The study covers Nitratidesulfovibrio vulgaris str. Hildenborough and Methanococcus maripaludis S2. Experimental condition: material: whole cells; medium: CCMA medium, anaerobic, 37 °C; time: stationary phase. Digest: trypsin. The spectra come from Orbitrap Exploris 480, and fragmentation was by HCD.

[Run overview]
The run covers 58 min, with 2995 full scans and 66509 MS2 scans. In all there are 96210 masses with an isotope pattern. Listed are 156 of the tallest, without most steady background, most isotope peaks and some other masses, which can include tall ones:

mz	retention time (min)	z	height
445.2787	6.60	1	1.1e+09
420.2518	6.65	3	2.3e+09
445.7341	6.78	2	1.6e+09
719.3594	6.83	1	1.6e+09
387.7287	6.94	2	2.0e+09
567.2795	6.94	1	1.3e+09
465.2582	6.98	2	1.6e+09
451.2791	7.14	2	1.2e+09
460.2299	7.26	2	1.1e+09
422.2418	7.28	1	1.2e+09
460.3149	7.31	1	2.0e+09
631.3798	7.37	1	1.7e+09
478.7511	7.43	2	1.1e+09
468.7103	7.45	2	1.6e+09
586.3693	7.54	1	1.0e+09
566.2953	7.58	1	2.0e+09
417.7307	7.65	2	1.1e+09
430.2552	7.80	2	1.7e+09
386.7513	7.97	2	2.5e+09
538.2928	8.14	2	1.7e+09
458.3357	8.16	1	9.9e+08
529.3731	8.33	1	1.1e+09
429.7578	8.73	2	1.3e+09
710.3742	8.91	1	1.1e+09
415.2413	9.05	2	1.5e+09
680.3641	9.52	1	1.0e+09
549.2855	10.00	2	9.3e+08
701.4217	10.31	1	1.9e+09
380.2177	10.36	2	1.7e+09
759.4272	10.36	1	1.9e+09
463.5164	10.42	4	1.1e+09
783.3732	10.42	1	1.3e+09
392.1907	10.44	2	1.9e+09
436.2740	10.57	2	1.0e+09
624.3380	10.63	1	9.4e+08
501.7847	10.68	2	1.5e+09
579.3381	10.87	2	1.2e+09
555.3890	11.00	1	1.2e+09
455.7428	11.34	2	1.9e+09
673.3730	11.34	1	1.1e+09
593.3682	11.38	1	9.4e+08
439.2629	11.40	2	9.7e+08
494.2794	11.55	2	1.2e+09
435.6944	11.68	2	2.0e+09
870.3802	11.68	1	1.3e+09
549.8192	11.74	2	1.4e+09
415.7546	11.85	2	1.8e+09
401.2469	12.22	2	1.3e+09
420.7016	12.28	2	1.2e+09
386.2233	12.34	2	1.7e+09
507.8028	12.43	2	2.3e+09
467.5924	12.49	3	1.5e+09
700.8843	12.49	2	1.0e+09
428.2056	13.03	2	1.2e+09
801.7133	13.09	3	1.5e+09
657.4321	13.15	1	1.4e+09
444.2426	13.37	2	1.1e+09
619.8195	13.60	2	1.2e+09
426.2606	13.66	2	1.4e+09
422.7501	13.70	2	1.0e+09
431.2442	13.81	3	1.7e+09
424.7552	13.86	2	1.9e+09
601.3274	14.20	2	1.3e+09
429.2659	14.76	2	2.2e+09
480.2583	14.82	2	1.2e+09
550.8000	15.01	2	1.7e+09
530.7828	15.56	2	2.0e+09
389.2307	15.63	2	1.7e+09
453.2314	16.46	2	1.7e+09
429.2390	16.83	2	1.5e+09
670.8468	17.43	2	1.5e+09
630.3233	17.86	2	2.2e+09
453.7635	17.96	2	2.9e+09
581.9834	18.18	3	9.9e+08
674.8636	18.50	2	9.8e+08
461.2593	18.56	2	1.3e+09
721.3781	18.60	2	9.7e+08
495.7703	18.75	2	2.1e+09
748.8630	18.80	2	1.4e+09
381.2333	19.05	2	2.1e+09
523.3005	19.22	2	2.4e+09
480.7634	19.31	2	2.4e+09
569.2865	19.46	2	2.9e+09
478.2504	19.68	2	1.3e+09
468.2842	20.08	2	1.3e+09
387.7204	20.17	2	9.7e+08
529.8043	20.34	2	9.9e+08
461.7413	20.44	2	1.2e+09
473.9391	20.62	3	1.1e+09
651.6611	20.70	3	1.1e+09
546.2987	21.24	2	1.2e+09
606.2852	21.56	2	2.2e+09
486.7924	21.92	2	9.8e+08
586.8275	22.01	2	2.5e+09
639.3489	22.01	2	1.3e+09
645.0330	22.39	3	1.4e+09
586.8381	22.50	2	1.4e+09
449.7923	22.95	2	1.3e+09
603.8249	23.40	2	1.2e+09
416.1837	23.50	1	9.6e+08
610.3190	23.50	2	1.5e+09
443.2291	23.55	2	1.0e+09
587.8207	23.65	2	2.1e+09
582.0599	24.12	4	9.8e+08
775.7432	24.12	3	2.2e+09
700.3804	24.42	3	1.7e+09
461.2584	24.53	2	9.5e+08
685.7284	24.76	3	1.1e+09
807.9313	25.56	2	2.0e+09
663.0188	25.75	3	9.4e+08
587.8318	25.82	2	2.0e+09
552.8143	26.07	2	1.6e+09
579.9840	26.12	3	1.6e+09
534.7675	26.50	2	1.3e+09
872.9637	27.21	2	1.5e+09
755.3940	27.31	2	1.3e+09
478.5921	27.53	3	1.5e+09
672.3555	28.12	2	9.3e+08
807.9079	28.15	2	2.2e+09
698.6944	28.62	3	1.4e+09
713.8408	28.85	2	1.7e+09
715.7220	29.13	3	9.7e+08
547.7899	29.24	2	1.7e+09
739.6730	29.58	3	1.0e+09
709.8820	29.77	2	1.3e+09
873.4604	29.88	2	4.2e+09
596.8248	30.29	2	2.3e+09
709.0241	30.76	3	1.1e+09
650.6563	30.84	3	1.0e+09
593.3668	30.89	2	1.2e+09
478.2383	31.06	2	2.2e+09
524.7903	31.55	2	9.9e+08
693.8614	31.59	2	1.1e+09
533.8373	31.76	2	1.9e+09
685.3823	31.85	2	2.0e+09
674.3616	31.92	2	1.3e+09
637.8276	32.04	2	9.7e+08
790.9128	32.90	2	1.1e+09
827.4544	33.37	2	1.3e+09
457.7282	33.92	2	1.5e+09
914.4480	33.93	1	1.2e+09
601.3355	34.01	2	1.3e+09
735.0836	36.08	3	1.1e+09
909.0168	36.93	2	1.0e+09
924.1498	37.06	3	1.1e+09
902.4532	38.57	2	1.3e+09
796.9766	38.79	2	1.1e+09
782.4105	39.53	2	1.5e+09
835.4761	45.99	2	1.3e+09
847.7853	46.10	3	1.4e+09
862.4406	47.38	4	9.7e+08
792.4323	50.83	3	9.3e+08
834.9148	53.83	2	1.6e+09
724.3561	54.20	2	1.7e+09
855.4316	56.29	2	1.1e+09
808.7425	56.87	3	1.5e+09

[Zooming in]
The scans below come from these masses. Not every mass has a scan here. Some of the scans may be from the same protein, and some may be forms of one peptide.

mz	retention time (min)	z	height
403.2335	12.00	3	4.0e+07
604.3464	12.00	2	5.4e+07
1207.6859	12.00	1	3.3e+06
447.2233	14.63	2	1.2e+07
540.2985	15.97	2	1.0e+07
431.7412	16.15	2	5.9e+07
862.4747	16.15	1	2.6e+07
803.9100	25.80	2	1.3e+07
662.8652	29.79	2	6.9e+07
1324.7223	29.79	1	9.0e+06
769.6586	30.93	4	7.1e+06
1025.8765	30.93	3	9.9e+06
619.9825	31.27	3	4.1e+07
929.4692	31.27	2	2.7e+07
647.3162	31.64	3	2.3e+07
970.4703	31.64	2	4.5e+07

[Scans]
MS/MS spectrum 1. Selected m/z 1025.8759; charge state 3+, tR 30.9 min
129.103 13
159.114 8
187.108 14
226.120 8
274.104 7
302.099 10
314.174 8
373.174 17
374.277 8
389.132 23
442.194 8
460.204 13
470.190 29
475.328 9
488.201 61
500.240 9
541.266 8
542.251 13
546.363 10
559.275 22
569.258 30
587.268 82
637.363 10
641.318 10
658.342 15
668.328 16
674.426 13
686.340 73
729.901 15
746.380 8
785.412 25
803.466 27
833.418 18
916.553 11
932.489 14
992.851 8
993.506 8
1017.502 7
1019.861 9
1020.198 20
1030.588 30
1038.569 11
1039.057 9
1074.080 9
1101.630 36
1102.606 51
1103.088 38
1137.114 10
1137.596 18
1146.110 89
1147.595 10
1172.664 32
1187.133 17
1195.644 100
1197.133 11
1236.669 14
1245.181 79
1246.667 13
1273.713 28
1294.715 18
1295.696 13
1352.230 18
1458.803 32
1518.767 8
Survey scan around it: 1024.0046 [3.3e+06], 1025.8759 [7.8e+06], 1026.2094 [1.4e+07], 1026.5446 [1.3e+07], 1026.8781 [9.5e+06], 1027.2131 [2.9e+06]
ID: VSGEDVVVSGANKEFVGQTAANIEQATKVK
Certainty: near certain, 99%
Close rivals: none
Ions assigned:
- y3, 374.277
- y4, 475.328
- y5, 546.363
- y6, 674.426
- y7, 803.466
- y8, 916.553
- y9, 1030.588
- y10, 1101.630
- y11, 1172.664
- y12, 1273.713
- y12++, 637.363
- y14, 1458.803
- y14++, 729.901
- y19++, 1038.569
- y20++, 1074.080
- y21++, 1102.606
- y22++, 1146.110
- y23++, 1195.644
- y24++, 1245.181
- y25++, 1294.715
- y26++, 1352.230
- y29+++, 992.851
- b2, 187.108
- b4, 373.174
- b5, 488.201
- b6, 587.268
- b7, 686.340
- b8, 785.412
- b15, 1518.767
- y1-H2O, 129.103
- y22-H2O++, 1137.114
- y22-NH3++, 1137.596
- y23-NH3++, 1187.133
- y24-NH3++, 1236.669
- b3-H2O, 226.120
- b5-H2O, 470.190
- b6-H2O, 569.258
- b7-H2O, 668.328
- a2, 159.114
- a5, 460.204
- a6, 559.275
- a7, 658.342
- prec-H2O+++, 1019.861
- prec-NH3+++, 1020.198
- int(SGE), 274.104
- int(GED), 302.099
- int(DVV), 314.174
- int(SGED), 389.132

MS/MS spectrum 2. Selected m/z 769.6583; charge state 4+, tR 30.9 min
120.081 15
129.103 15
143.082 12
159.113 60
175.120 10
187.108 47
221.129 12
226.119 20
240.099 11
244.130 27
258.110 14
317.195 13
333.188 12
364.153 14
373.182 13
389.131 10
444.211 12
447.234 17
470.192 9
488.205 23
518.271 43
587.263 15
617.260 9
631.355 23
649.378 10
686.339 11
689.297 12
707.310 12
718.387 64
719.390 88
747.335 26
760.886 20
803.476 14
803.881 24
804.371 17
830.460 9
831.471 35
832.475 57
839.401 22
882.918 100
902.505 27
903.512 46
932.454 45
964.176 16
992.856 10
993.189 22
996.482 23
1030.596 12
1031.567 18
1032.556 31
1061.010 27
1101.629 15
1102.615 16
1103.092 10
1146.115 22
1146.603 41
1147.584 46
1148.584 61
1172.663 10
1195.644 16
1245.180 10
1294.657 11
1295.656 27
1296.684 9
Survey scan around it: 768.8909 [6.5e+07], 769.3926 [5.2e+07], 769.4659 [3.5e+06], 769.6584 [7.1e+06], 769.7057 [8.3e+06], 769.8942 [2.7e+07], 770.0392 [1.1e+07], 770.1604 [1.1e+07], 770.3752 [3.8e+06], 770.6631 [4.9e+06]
Same neutral mass as scan 1, in a different charge state and at about the same time. Recurring here: that scan's y7, y9, y10, y11, y22++, y23++, y24++ and y29+++.
ID: VSGEDVVVSGANKEFVGQTAANIEQATKVK
Certainty: very likely, 90%
Close rivals: none
Ions assigned:
- y4+++, 159.113
- y7, 803.476
- y9, 1030.596
- y10, 1101.629
- y11, 1172.663
- y22++, 1146.115
- y23++, 1195.644
- y24++, 1245.180
- y24+++, 830.460
- y29+++, 992.856
- b2, 187.108
- b3, 244.130
- b5, 488.205
- b6, 587.263
- b7, 686.339
- y1-H2O, 129.103
- b3-H2O, 226.119
- b5-H2O, 470.192
- int(SGED), 389.131
- imm F, 120.081
- y29+++ M+1, 993.189
Probable co-eluting peptide: AATFDEALSIANGTR (2+, m/z 768.89): b2 143.082, y1 175.120, y3 333.188, y4 447.234, y5 518.271, y6 631.355, y7 718.387, y8 831.471, y9 902.505

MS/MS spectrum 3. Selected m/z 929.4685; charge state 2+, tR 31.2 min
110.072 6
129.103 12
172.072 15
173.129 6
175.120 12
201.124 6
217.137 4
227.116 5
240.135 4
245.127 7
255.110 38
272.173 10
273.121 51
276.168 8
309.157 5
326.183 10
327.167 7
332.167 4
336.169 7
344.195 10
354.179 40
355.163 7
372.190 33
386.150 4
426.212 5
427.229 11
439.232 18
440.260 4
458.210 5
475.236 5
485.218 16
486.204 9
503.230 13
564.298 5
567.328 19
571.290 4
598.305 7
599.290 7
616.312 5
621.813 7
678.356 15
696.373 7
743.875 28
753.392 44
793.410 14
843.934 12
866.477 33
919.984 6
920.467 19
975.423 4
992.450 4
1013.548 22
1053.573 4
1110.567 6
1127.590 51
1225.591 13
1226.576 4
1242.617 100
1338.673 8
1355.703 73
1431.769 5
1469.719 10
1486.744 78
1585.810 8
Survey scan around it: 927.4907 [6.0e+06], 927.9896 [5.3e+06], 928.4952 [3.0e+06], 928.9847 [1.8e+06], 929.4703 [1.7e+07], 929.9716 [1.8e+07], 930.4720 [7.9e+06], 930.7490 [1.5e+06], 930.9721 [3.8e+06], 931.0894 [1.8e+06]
ID: GNTVMIDNFLGEKYTR
Certainty: near certain, 99%
Close rivals: none
Ions assigned:
- y1, 175.120
- y2, 276.168
- y3, 439.232
- y4, 567.328
- y5, 696.373
- y6, 753.392
- y7, 866.477
- y8, 1013.548
- y9, 1127.590
- y9++, 564.298
- y10, 1242.617
- y10++, 621.813
- y11, 1355.703
- y11++, 678.356
- y12, 1486.744
- y12++, 743.875
- y13, 1585.810
- y13++, 793.410
- y14++, 843.934
- b2, 172.072
- b3, 273.121
- b4, 372.190
- b5, 503.230
- b6, 616.312
- b9, 992.450
- y9-NH3, 1110.567
- y10-NH3, 1225.591
- y11-NH3, 1338.673
- y12-NH3, 1469.719
- b3-H2O, 255.110
- b4-H2O, 354.179
- b4-NH3, 355.163
- b5-H2O, 485.218
- b5-NH3, 486.204
- b6-H2O, 598.305
- b6-NH3, 599.290
- b9-NH3, 975.423
- a3, 245.127
- a4, 344.195
- a5, 475.236
- prec-H2O++, 920.467
- int(TV-CO), 173.129
- int(TV), 201.124
- int(TVM), 332.167

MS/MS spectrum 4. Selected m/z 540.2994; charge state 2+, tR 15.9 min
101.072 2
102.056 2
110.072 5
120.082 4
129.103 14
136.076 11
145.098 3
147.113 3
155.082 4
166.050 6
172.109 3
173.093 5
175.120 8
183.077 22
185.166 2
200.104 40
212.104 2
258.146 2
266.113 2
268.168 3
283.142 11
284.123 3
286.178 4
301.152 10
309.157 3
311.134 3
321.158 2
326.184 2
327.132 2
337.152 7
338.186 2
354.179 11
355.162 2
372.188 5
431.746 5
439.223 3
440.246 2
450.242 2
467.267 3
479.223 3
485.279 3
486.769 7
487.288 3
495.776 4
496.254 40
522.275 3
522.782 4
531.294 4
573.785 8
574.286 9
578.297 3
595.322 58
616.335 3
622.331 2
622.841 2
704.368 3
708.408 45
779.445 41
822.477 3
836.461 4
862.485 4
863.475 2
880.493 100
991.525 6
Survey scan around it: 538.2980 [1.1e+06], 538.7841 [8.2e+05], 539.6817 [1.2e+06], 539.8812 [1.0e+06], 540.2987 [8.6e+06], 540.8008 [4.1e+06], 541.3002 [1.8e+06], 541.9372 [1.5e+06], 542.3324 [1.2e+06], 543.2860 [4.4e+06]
ID: AQTAIVGTYR
Certainty: near certain, 99%
Close rivals: none
Ions assigned:
- y1, 175.120
- y2, 338.186
- y4, 496.254
- y5, 595.322
- y6, 708.408
- y7, 779.445
- y8, 880.493
- b2, 200.104
- b3, 301.152
- b4, 372.188
- b5, 485.279
- y2-NH3, 321.158
- y4-NH3, 479.223
- y5-NH3, 578.297
- y8-H2O, 862.485
- y8-H2O++, 431.746
- y9-NH3, 991.525
- y9-H2O++, 495.776
- b2-NH3, 183.077
- b3-H2O, 283.142
- b3-NH3, 284.123
- b4-H2O, 354.179
- b4-NH3, 355.162
- b5-H2O, 467.267
- a2, 172.109
- prec-H2O++, 531.294
- int(TA-CO), 145.098
- int(TA-H2O), 155.082
- int(TA), 173.093
- int(VGT), 258.146
- int(TAI-H2O), 268.168
- int(TAI), 286.178
- imm Q, 101.072
- imm Y, 136.076

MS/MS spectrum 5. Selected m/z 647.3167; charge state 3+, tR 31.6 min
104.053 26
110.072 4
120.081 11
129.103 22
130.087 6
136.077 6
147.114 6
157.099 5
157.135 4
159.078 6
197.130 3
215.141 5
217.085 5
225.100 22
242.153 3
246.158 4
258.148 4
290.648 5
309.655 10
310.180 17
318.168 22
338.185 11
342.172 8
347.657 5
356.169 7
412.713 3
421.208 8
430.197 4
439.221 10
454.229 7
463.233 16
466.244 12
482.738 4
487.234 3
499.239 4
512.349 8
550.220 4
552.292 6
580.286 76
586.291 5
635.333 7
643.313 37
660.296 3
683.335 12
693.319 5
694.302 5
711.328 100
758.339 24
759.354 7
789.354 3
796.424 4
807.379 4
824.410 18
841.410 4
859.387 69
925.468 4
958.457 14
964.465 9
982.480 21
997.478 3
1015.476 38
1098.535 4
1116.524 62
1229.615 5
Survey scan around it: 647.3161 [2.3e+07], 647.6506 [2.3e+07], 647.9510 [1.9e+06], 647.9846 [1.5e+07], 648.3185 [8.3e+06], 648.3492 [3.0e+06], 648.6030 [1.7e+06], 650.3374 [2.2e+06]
ID: SHIQNMITGVTDGFEYK
Certainty: near certain, 99%
Close rivals: none
Ions assigned:
- y1, 147.114
- y2, 310.180
- y3, 439.221
- y4, 586.291
- y5, 643.313
- y6, 758.339
- y7, 859.387
- y7++, 430.197
- y8, 958.457
- y9, 1015.476
- y10, 1116.524
- y11, 1229.615
- b2, 225.100
- b3, 338.185
- b4, 466.244
- b5, 580.286
- b5++, 290.648
- b6, 711.328
- b6++, 356.169
- b7, 824.410
- b7++, 412.713
- b8, 925.468
- b8++, 463.233
- b9, 982.480
- y1-H2O, 129.103
- y1-NH3, 130.087
- y3-H2O, 421.208
- y9-H2O, 997.478
- y9-H2O++, 499.239
- b6-H2O, 693.319
- b6-NH3, 694.302
- b6-NH3++, 347.657
- b7-NH3, 807.379
- b8-H2O++, 454.229
- b9-H2O, 964.465
- b9-H2O++, 482.738
- a5, 552.292
- a6, 683.335
- int(GV), 157.099
- int(TG), 159.078
- int(IT-H2O), 197.130
- int(IT), 215.141
- int(TD), 217.085
- int(IQ), 242.153
- int(TGV), 258.148
- int(IQNM), 487.234
- imm M, 104.053
- imm H, 110.072
- imm F, 120.081
- imm Y, 136.077

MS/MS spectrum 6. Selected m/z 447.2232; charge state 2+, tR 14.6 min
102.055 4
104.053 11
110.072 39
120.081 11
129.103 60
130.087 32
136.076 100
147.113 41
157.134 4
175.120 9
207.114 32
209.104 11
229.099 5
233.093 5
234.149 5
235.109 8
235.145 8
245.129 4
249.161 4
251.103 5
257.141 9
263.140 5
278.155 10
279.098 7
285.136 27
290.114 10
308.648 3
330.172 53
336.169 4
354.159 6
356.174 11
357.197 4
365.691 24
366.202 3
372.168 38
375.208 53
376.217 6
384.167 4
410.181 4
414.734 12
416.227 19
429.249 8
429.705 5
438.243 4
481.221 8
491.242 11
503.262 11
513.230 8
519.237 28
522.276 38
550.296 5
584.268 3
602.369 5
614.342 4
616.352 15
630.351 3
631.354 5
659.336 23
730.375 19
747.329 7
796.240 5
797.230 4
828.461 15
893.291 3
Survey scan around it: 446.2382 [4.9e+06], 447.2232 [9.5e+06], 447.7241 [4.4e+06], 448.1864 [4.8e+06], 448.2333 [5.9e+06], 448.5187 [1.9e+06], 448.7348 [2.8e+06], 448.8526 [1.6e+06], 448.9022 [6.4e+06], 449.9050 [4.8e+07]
ID: YAHFPMK
Certainty: near certain, 99%
Close rivals: none
Ions assigned:
- y1, 147.113
- y2, 278.155
- y3, 375.208
- y4, 522.276
- y5, 659.336
- y5++, 330.172
- y6, 730.375
- y6++, 365.691
- b2, 235.109
- b3, 372.168
- b4, 519.237
- b5++, 308.648
- b6, 747.329
- y1-H2O, 129.103
- y1-NH3, 130.087
- y3-H2O, 357.197
- b3-H2O, 354.159
- a2, 207.114
- a4, 491.242
- int(AH), 209.104
- int(FP), 245.129
- int(HF-CO), 257.141
- int(HF), 285.136
- int(AHF), 356.174
- int(HFPM), 513.230
- imm M, 104.053
- imm H, 110.072
- imm F, 120.081
- imm Y, 136.076

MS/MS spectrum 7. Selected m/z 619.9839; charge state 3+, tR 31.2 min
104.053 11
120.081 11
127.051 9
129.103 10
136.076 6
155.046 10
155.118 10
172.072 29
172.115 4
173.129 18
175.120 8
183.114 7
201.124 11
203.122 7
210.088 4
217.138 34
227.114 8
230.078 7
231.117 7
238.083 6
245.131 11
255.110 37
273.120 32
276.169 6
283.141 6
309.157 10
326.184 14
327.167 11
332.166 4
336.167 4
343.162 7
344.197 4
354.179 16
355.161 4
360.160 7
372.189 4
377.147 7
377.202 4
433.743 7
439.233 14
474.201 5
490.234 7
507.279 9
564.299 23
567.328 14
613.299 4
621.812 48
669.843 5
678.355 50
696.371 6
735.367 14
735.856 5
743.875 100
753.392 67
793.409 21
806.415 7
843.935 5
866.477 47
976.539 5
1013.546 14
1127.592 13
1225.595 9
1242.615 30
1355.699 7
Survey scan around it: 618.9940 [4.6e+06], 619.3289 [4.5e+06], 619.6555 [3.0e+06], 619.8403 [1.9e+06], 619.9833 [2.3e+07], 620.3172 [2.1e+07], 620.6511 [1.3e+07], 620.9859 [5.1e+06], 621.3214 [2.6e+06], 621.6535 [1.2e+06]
The same neutral mass as scan 3, at another charge and at about the same time. Recurring here: scan 3's y9++, y10, y10++, y11, y11++, y12++, y13++ and y14++.
ID: GNTVMIDNFLGEKYTR
Certainty: near certain, 99%
Close rivals: none
Ions assigned:
- y1, 175.120
- y2, 276.169
- y3, 439.233
- y4, 567.328
- y5, 696.371
- y6, 753.392
- y6++, 377.202
- y7, 866.477
- y7++, 433.743
- y8, 1013.546
- y8++, 507.279
- y9, 1127.592
- y9++, 564.299
- y10, 1242.615
- y10++, 621.812
- y11, 1355.699
- y11++, 678.355
- y12++, 743.875
- y13++, 793.409
- y14++, 843.935
- b2, 172.072
- b3, 273.120
- b4, 372.189
- y10-NH3, 1225.595
- y10-NH3++, 613.299
- y11-NH3++, 669.843
- b2-NH3, 155.046
- b3-H2O, 255.110
- b4-H2O, 354.179
- b4-NH3, 355.161
- a4, 344.197
- int(TV-CO), 173.129
- int(TV-H2O), 183.114
- int(TV), 201.124
- int(VM-CO), 203.122
- int(MI-CO), 217.138
- int(DN), 230.078
- int(VM), 231.117
- int(MI), 245.131
- int(TVM), 332.166
- int(IDN), 343.162
- int(MID), 360.160
- int(DNF), 377.147
- int(MIDN), 474.201
- int(IDNF), 490.234
- imm M, 104.053
- imm F, 120.081
- imm Y, 136.076

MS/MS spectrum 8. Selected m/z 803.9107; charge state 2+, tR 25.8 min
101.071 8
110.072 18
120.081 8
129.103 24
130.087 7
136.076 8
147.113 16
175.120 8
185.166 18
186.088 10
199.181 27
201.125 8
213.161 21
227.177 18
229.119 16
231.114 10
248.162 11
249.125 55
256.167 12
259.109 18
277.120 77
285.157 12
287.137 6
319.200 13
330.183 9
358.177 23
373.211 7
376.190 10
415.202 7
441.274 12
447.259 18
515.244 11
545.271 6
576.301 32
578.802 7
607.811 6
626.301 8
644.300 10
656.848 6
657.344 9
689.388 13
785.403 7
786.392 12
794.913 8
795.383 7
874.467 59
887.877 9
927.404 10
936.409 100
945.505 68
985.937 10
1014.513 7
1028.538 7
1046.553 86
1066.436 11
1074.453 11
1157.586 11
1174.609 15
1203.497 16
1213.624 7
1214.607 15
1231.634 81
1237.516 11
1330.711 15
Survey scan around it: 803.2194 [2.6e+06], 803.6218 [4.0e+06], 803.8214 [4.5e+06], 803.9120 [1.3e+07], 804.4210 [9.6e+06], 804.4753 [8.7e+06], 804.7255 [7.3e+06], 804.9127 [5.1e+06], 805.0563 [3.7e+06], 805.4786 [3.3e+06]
ID: EFVGQTAANIEQATK
Certainty: near certain, 99%
Close rivals: none
Ions assigned:
- y1, 147.113
- y2, 248.162
- y3, 319.200
- y4, 447.259
- y5, 576.301
- y6, 689.388
- y8, 874.467
- y9, 945.505
- y10, 1046.553
- y11, 1174.609
- y12, 1231.634
- y13, 1330.711
- b2, 277.120
- b3, 376.190
- y1-H2O, 129.103
- y1-NH3, 130.087
- y10-H2O, 1028.538
- y11-NH3, 1157.586
- y11-H2O++, 578.802
- y12-H2O, 1213.624
- y12-NH3, 1214.607
- y12-NH3++, 607.811
- y13-H2O++, 656.848
- y13-NH3++, 657.344
- b2-H2O, 259.109
- b3-H2O, 358.177
- b4-H2O, 415.202
- a2, 249.125
- prec-H2O++, 794.913
- int(GQ), 186.088
- int(VGQ), 285.157
- int(GQT), 287.137
- imm Q, 101.071
- imm F, 120.081

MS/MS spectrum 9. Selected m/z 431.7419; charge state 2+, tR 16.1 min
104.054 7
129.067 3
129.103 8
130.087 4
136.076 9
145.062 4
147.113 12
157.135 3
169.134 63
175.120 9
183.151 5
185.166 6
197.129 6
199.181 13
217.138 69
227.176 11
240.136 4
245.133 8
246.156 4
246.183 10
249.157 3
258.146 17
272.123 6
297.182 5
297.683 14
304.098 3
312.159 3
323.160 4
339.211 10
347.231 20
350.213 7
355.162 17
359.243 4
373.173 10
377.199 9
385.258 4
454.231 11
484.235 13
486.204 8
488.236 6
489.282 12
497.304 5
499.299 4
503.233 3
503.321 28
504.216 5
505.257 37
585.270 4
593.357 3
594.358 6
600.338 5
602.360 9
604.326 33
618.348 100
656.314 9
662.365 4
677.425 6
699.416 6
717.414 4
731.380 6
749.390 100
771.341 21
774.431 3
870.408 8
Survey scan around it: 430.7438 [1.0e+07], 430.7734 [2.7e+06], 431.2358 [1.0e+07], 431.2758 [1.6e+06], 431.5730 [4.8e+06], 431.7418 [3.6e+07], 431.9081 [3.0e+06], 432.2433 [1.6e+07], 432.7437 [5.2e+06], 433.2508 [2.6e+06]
ID: IMDGVTVK
Certainty: near certain, 99%
Close rivals: none
Ions assigned:
- y1, 147.113
- y2, 246.183
- y3, 347.231
- y5, 503.321
- y6, 618.348
- y7, 749.390
- b2, 245.133
- y1-H2O, 129.103
- y1-NH3, 130.087
- y6-H2O, 600.338
- y7-H2O, 731.380
- a2, 217.138
- int(GVT-H2O), 240.136
- int(GVT), 258.146
- int(DGV), 272.123
- int(MDG), 304.098
- int(DGVT), 373.173
- imm M, 104.054

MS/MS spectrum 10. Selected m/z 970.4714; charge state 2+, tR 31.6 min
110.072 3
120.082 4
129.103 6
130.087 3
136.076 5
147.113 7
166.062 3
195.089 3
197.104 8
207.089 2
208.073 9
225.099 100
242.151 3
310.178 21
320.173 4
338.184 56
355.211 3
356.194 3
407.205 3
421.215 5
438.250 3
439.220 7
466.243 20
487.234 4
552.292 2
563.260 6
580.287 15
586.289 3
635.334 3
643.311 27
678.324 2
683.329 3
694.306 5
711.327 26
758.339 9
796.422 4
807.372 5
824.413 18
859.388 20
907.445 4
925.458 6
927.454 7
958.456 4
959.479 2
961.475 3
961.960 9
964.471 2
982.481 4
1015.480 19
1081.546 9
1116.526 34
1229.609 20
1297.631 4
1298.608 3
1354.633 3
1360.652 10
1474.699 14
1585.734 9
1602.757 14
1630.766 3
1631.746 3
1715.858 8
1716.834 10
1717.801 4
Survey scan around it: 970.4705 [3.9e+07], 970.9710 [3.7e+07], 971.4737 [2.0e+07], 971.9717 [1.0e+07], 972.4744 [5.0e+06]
The same neutral mass as scan 5, at another charge and at about the same time. Shared peaks include that scan's y4, y5, y6, y7, y8, y9, y10 and y11.
ID: SHIQNMITGVTDGFEYK
Certainty: near certain, 99%
Close rivals: none
Ions assigned:
- y1, 147.113
- y2, 310.178
- y3, 439.220
- y4, 586.289
- y5, 643.311
- y6, 758.339
- y7, 859.388
- y8, 958.456
- y9, 1015.480
- y10, 1116.526
- y11, 1229.609
- y12, 1360.652
- y13, 1474.699
- y14, 1602.757
- b2, 225.099
- b3, 338.184
- b4, 466.243
- b5, 580.287
- b6, 711.327
- b7, 824.413
- b8, 925.458
- b9, 982.481
- b10, 1081.546
- b12, 1297.631
- b15, 1630.766
- y1-H2O, 129.103
- y1-NH3, 130.087
- y14-NH3, 1585.734
- b2-H2O, 207.089
- b3-H2O, 320.173
- b5-NH3, 563.260
- b6-NH3, 694.306
- b8-H2O, 907.445
- b9-H2O, 964.471
- a2, 197.104
- a4, 438.250
- a5, 552.292
- a6, 683.329
- a7, 796.422
- prec-NH3++, 961.960
- int(IQ), 242.151
- int(IQN), 356.194
- int(IQNM), 487.234
- imm H, 110.072
- imm F, 120.082
- imm Y, 136.076

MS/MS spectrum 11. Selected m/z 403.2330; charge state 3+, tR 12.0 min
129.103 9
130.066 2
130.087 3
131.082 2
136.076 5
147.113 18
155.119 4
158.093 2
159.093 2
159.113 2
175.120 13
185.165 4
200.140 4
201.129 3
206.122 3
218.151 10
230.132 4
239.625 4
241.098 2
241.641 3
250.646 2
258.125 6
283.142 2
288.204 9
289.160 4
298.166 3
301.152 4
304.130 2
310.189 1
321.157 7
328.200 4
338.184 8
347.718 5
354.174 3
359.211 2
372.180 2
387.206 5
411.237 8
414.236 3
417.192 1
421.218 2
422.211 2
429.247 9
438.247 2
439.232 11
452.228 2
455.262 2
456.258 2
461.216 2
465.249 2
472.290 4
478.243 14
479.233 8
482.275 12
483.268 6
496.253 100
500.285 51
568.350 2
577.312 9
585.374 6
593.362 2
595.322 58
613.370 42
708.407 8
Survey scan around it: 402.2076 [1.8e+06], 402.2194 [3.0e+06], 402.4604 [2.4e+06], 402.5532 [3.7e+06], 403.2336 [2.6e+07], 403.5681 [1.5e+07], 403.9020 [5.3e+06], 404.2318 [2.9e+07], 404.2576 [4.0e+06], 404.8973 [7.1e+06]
Compared with scan 4, the neutral mass is about 128.09 Da heavier. Recurring here: that scan's y1, y2, y4, y5 and y6. Shifted by that mass: scan 4's b2 to 328.200 (b3 here), b3 to 429.247 (b4 here), b4 to 500.285 (b5 here), b5 to 613.370 (b6 here).
ID: KAQTAIVGTYR
Certainty: near certain, 99%
Close rivals: none
Ions assigned:
- y1, 175.120
- y2, 338.184
- y3, 439.232
- y4, 496.253
- y5, 595.322
- y5++, 298.166
- y6, 708.407
- b2, 200.140
- b3, 328.200
- b4, 429.247
- b5, 500.285
- b5++, 250.646
- b6, 613.370
- y1-NH3, 158.093
- y2-NH3, 321.157
- y3-H2O, 421.218
- y4-H2O, 478.243
- y4-H2O++, 239.625
- y5-H2O, 577.312
- y5-H2O++, 289.160
- b3-H2O, 310.189
- b4-H2O, 411.237
- b4-H2O++, 206.122
- b5-H2O, 482.275
- b5-H2O++, 241.641
- b7-H2O++, 347.718
- a5, 472.290
- a6, 585.374
- int(AQT-H2O), 283.142
- int(AQT), 301.152
- int(QTAI), 414.236
- imm Y, 136.076

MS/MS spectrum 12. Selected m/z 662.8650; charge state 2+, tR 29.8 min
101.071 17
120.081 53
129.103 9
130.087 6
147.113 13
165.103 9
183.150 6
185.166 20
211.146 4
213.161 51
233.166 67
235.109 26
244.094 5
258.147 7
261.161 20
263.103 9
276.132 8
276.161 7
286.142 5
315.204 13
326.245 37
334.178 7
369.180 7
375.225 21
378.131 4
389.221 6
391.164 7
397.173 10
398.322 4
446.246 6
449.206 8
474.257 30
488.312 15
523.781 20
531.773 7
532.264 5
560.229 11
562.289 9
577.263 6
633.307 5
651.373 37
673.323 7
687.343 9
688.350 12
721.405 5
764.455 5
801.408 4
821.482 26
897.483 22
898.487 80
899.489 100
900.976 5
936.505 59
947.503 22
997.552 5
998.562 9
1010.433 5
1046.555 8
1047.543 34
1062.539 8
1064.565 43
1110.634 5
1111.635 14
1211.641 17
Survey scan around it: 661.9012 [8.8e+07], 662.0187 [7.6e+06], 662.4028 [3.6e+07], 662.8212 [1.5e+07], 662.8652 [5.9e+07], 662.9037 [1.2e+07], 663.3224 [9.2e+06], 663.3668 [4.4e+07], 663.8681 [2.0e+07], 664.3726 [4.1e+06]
ID: IFQDGIYIVEK
Certainty: near certain, 99%
Close rivals: none
Ions assigned:
- y1, 147.113
- y3, 375.225
- y4, 488.312
- y5, 651.373
- y6, 764.455
- y7, 821.482
- y8, 936.505
- y9, 1064.565
- y10, 1211.641
- b2, 261.161
- b3, 389.221
- y1-H2O, 129.103
- y1-NH3, 130.087
- y2-H2O, 258.147
- y9-H2O, 1046.555
- y9-NH3, 1047.543
- y9-H2O++, 523.781
- a2, 233.166
- int(IV-CO), 185.166
- int(IV), 213.161
- int(QD), 244.094
- int(DGI), 286.142
- int(GIY), 334.178
- int(FQD), 391.164
- int(DGIY), 449.206
- imm Q, 101.071
- imm F, 120.081
Probable co-eluting peptide: DFDPEKFMPAK (2+, m/z 662.82): b2 263.103, y3 315.204, b3 378.131, y4 446.246, y6 721.405, y8 947.503, b8 1010.433, y9 1062.539

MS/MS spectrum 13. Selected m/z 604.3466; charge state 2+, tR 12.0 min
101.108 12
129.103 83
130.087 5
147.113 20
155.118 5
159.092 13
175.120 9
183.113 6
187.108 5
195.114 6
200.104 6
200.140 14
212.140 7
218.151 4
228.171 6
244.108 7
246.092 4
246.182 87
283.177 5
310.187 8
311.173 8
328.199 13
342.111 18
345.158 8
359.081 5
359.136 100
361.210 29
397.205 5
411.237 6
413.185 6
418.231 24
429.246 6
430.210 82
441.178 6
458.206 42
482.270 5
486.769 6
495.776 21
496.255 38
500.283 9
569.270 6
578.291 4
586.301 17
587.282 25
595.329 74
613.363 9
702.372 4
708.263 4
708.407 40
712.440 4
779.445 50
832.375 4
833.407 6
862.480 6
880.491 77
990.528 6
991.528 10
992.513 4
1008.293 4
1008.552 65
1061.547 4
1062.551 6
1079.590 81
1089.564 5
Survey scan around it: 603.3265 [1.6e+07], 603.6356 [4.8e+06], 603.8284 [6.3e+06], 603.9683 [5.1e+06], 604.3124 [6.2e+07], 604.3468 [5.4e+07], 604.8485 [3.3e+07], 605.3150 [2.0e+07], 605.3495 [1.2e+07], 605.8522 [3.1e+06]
Same neutral mass as scan 11, in a different charge state and at about the same time. Shared peaks include that scan's b3, b4, b5, b6, y1, y4, y5 and y6.
ID: KAQTAIVGTYR
Certainty: near certain, 99%
Close rivals: none
Ions assigned:
- y1, 175.120
- y4, 496.255
- y5, 595.329
- y6, 708.407
- y7, 779.445
- y8, 880.491
- y9, 1008.552
- y10, 1079.590
- b2, 200.140
- b3, 328.199
- b4, 429.246
- b5, 500.283
- b6, 613.363
- b7, 712.440
- y5-NH3, 578.291
- y8-H2O, 862.480
- y9-NH3, 991.528
- y9-H2O++, 495.776
- y10-NH3, 1062.551
- b2-NH3, 183.113
- b3-H2O, 310.187
- b3-NH3, 311.173
- b4-H2O, 411.237
- b5-H2O, 482.270
- a1, 101.108
- int(AQ), 200.104

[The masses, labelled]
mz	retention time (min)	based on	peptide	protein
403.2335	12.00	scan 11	KAQTAIVGTYR	rpl6
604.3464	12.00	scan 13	KAQTAIVGTYR	rpl6
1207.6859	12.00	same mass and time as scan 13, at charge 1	KAQTAIVGTYR	rpl6
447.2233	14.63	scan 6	YAHFPMK	rpl6
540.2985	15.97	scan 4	AQTAIVGTYR	rpl6
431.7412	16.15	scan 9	IMDGVTVK	rpl6
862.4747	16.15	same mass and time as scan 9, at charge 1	IMDGVTVK	rpl6
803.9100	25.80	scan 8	EFVGQTAANIEQATK	rpl6
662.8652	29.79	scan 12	IFQDGIYIVEK	rpl6
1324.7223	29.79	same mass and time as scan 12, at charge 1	IFQDGIYIVEK	rpl6
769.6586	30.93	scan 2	VSGEDVVVSGANKEFVGQTAANIEQATKVK	rpl6
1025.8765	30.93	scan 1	VSGEDVVVSGANKEFVGQTAANIEQATKVK	rpl6
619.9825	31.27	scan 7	GNTVMIDNFLGEKYTR	rpl6
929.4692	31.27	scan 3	GNTVMIDNFLGEKYTR	rpl6
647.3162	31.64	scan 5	SHIQNMITGVTDGFEYK	rpl6
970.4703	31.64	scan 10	SHIQNMITGVTDGFEYK	rpl6

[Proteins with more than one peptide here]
- Scans 1, 2, 3, 4, 5, 6, 7, 8, 9, 10, 11, 12 and 13: 9 peptides of Large ribosomal subunit protein uL6 (rpl6, Q6LXD7, Methanococcus maripaludis). These scans cover residues 62-89, 94-100, 105-120, 124-161 and 167-177 of its 182 residues.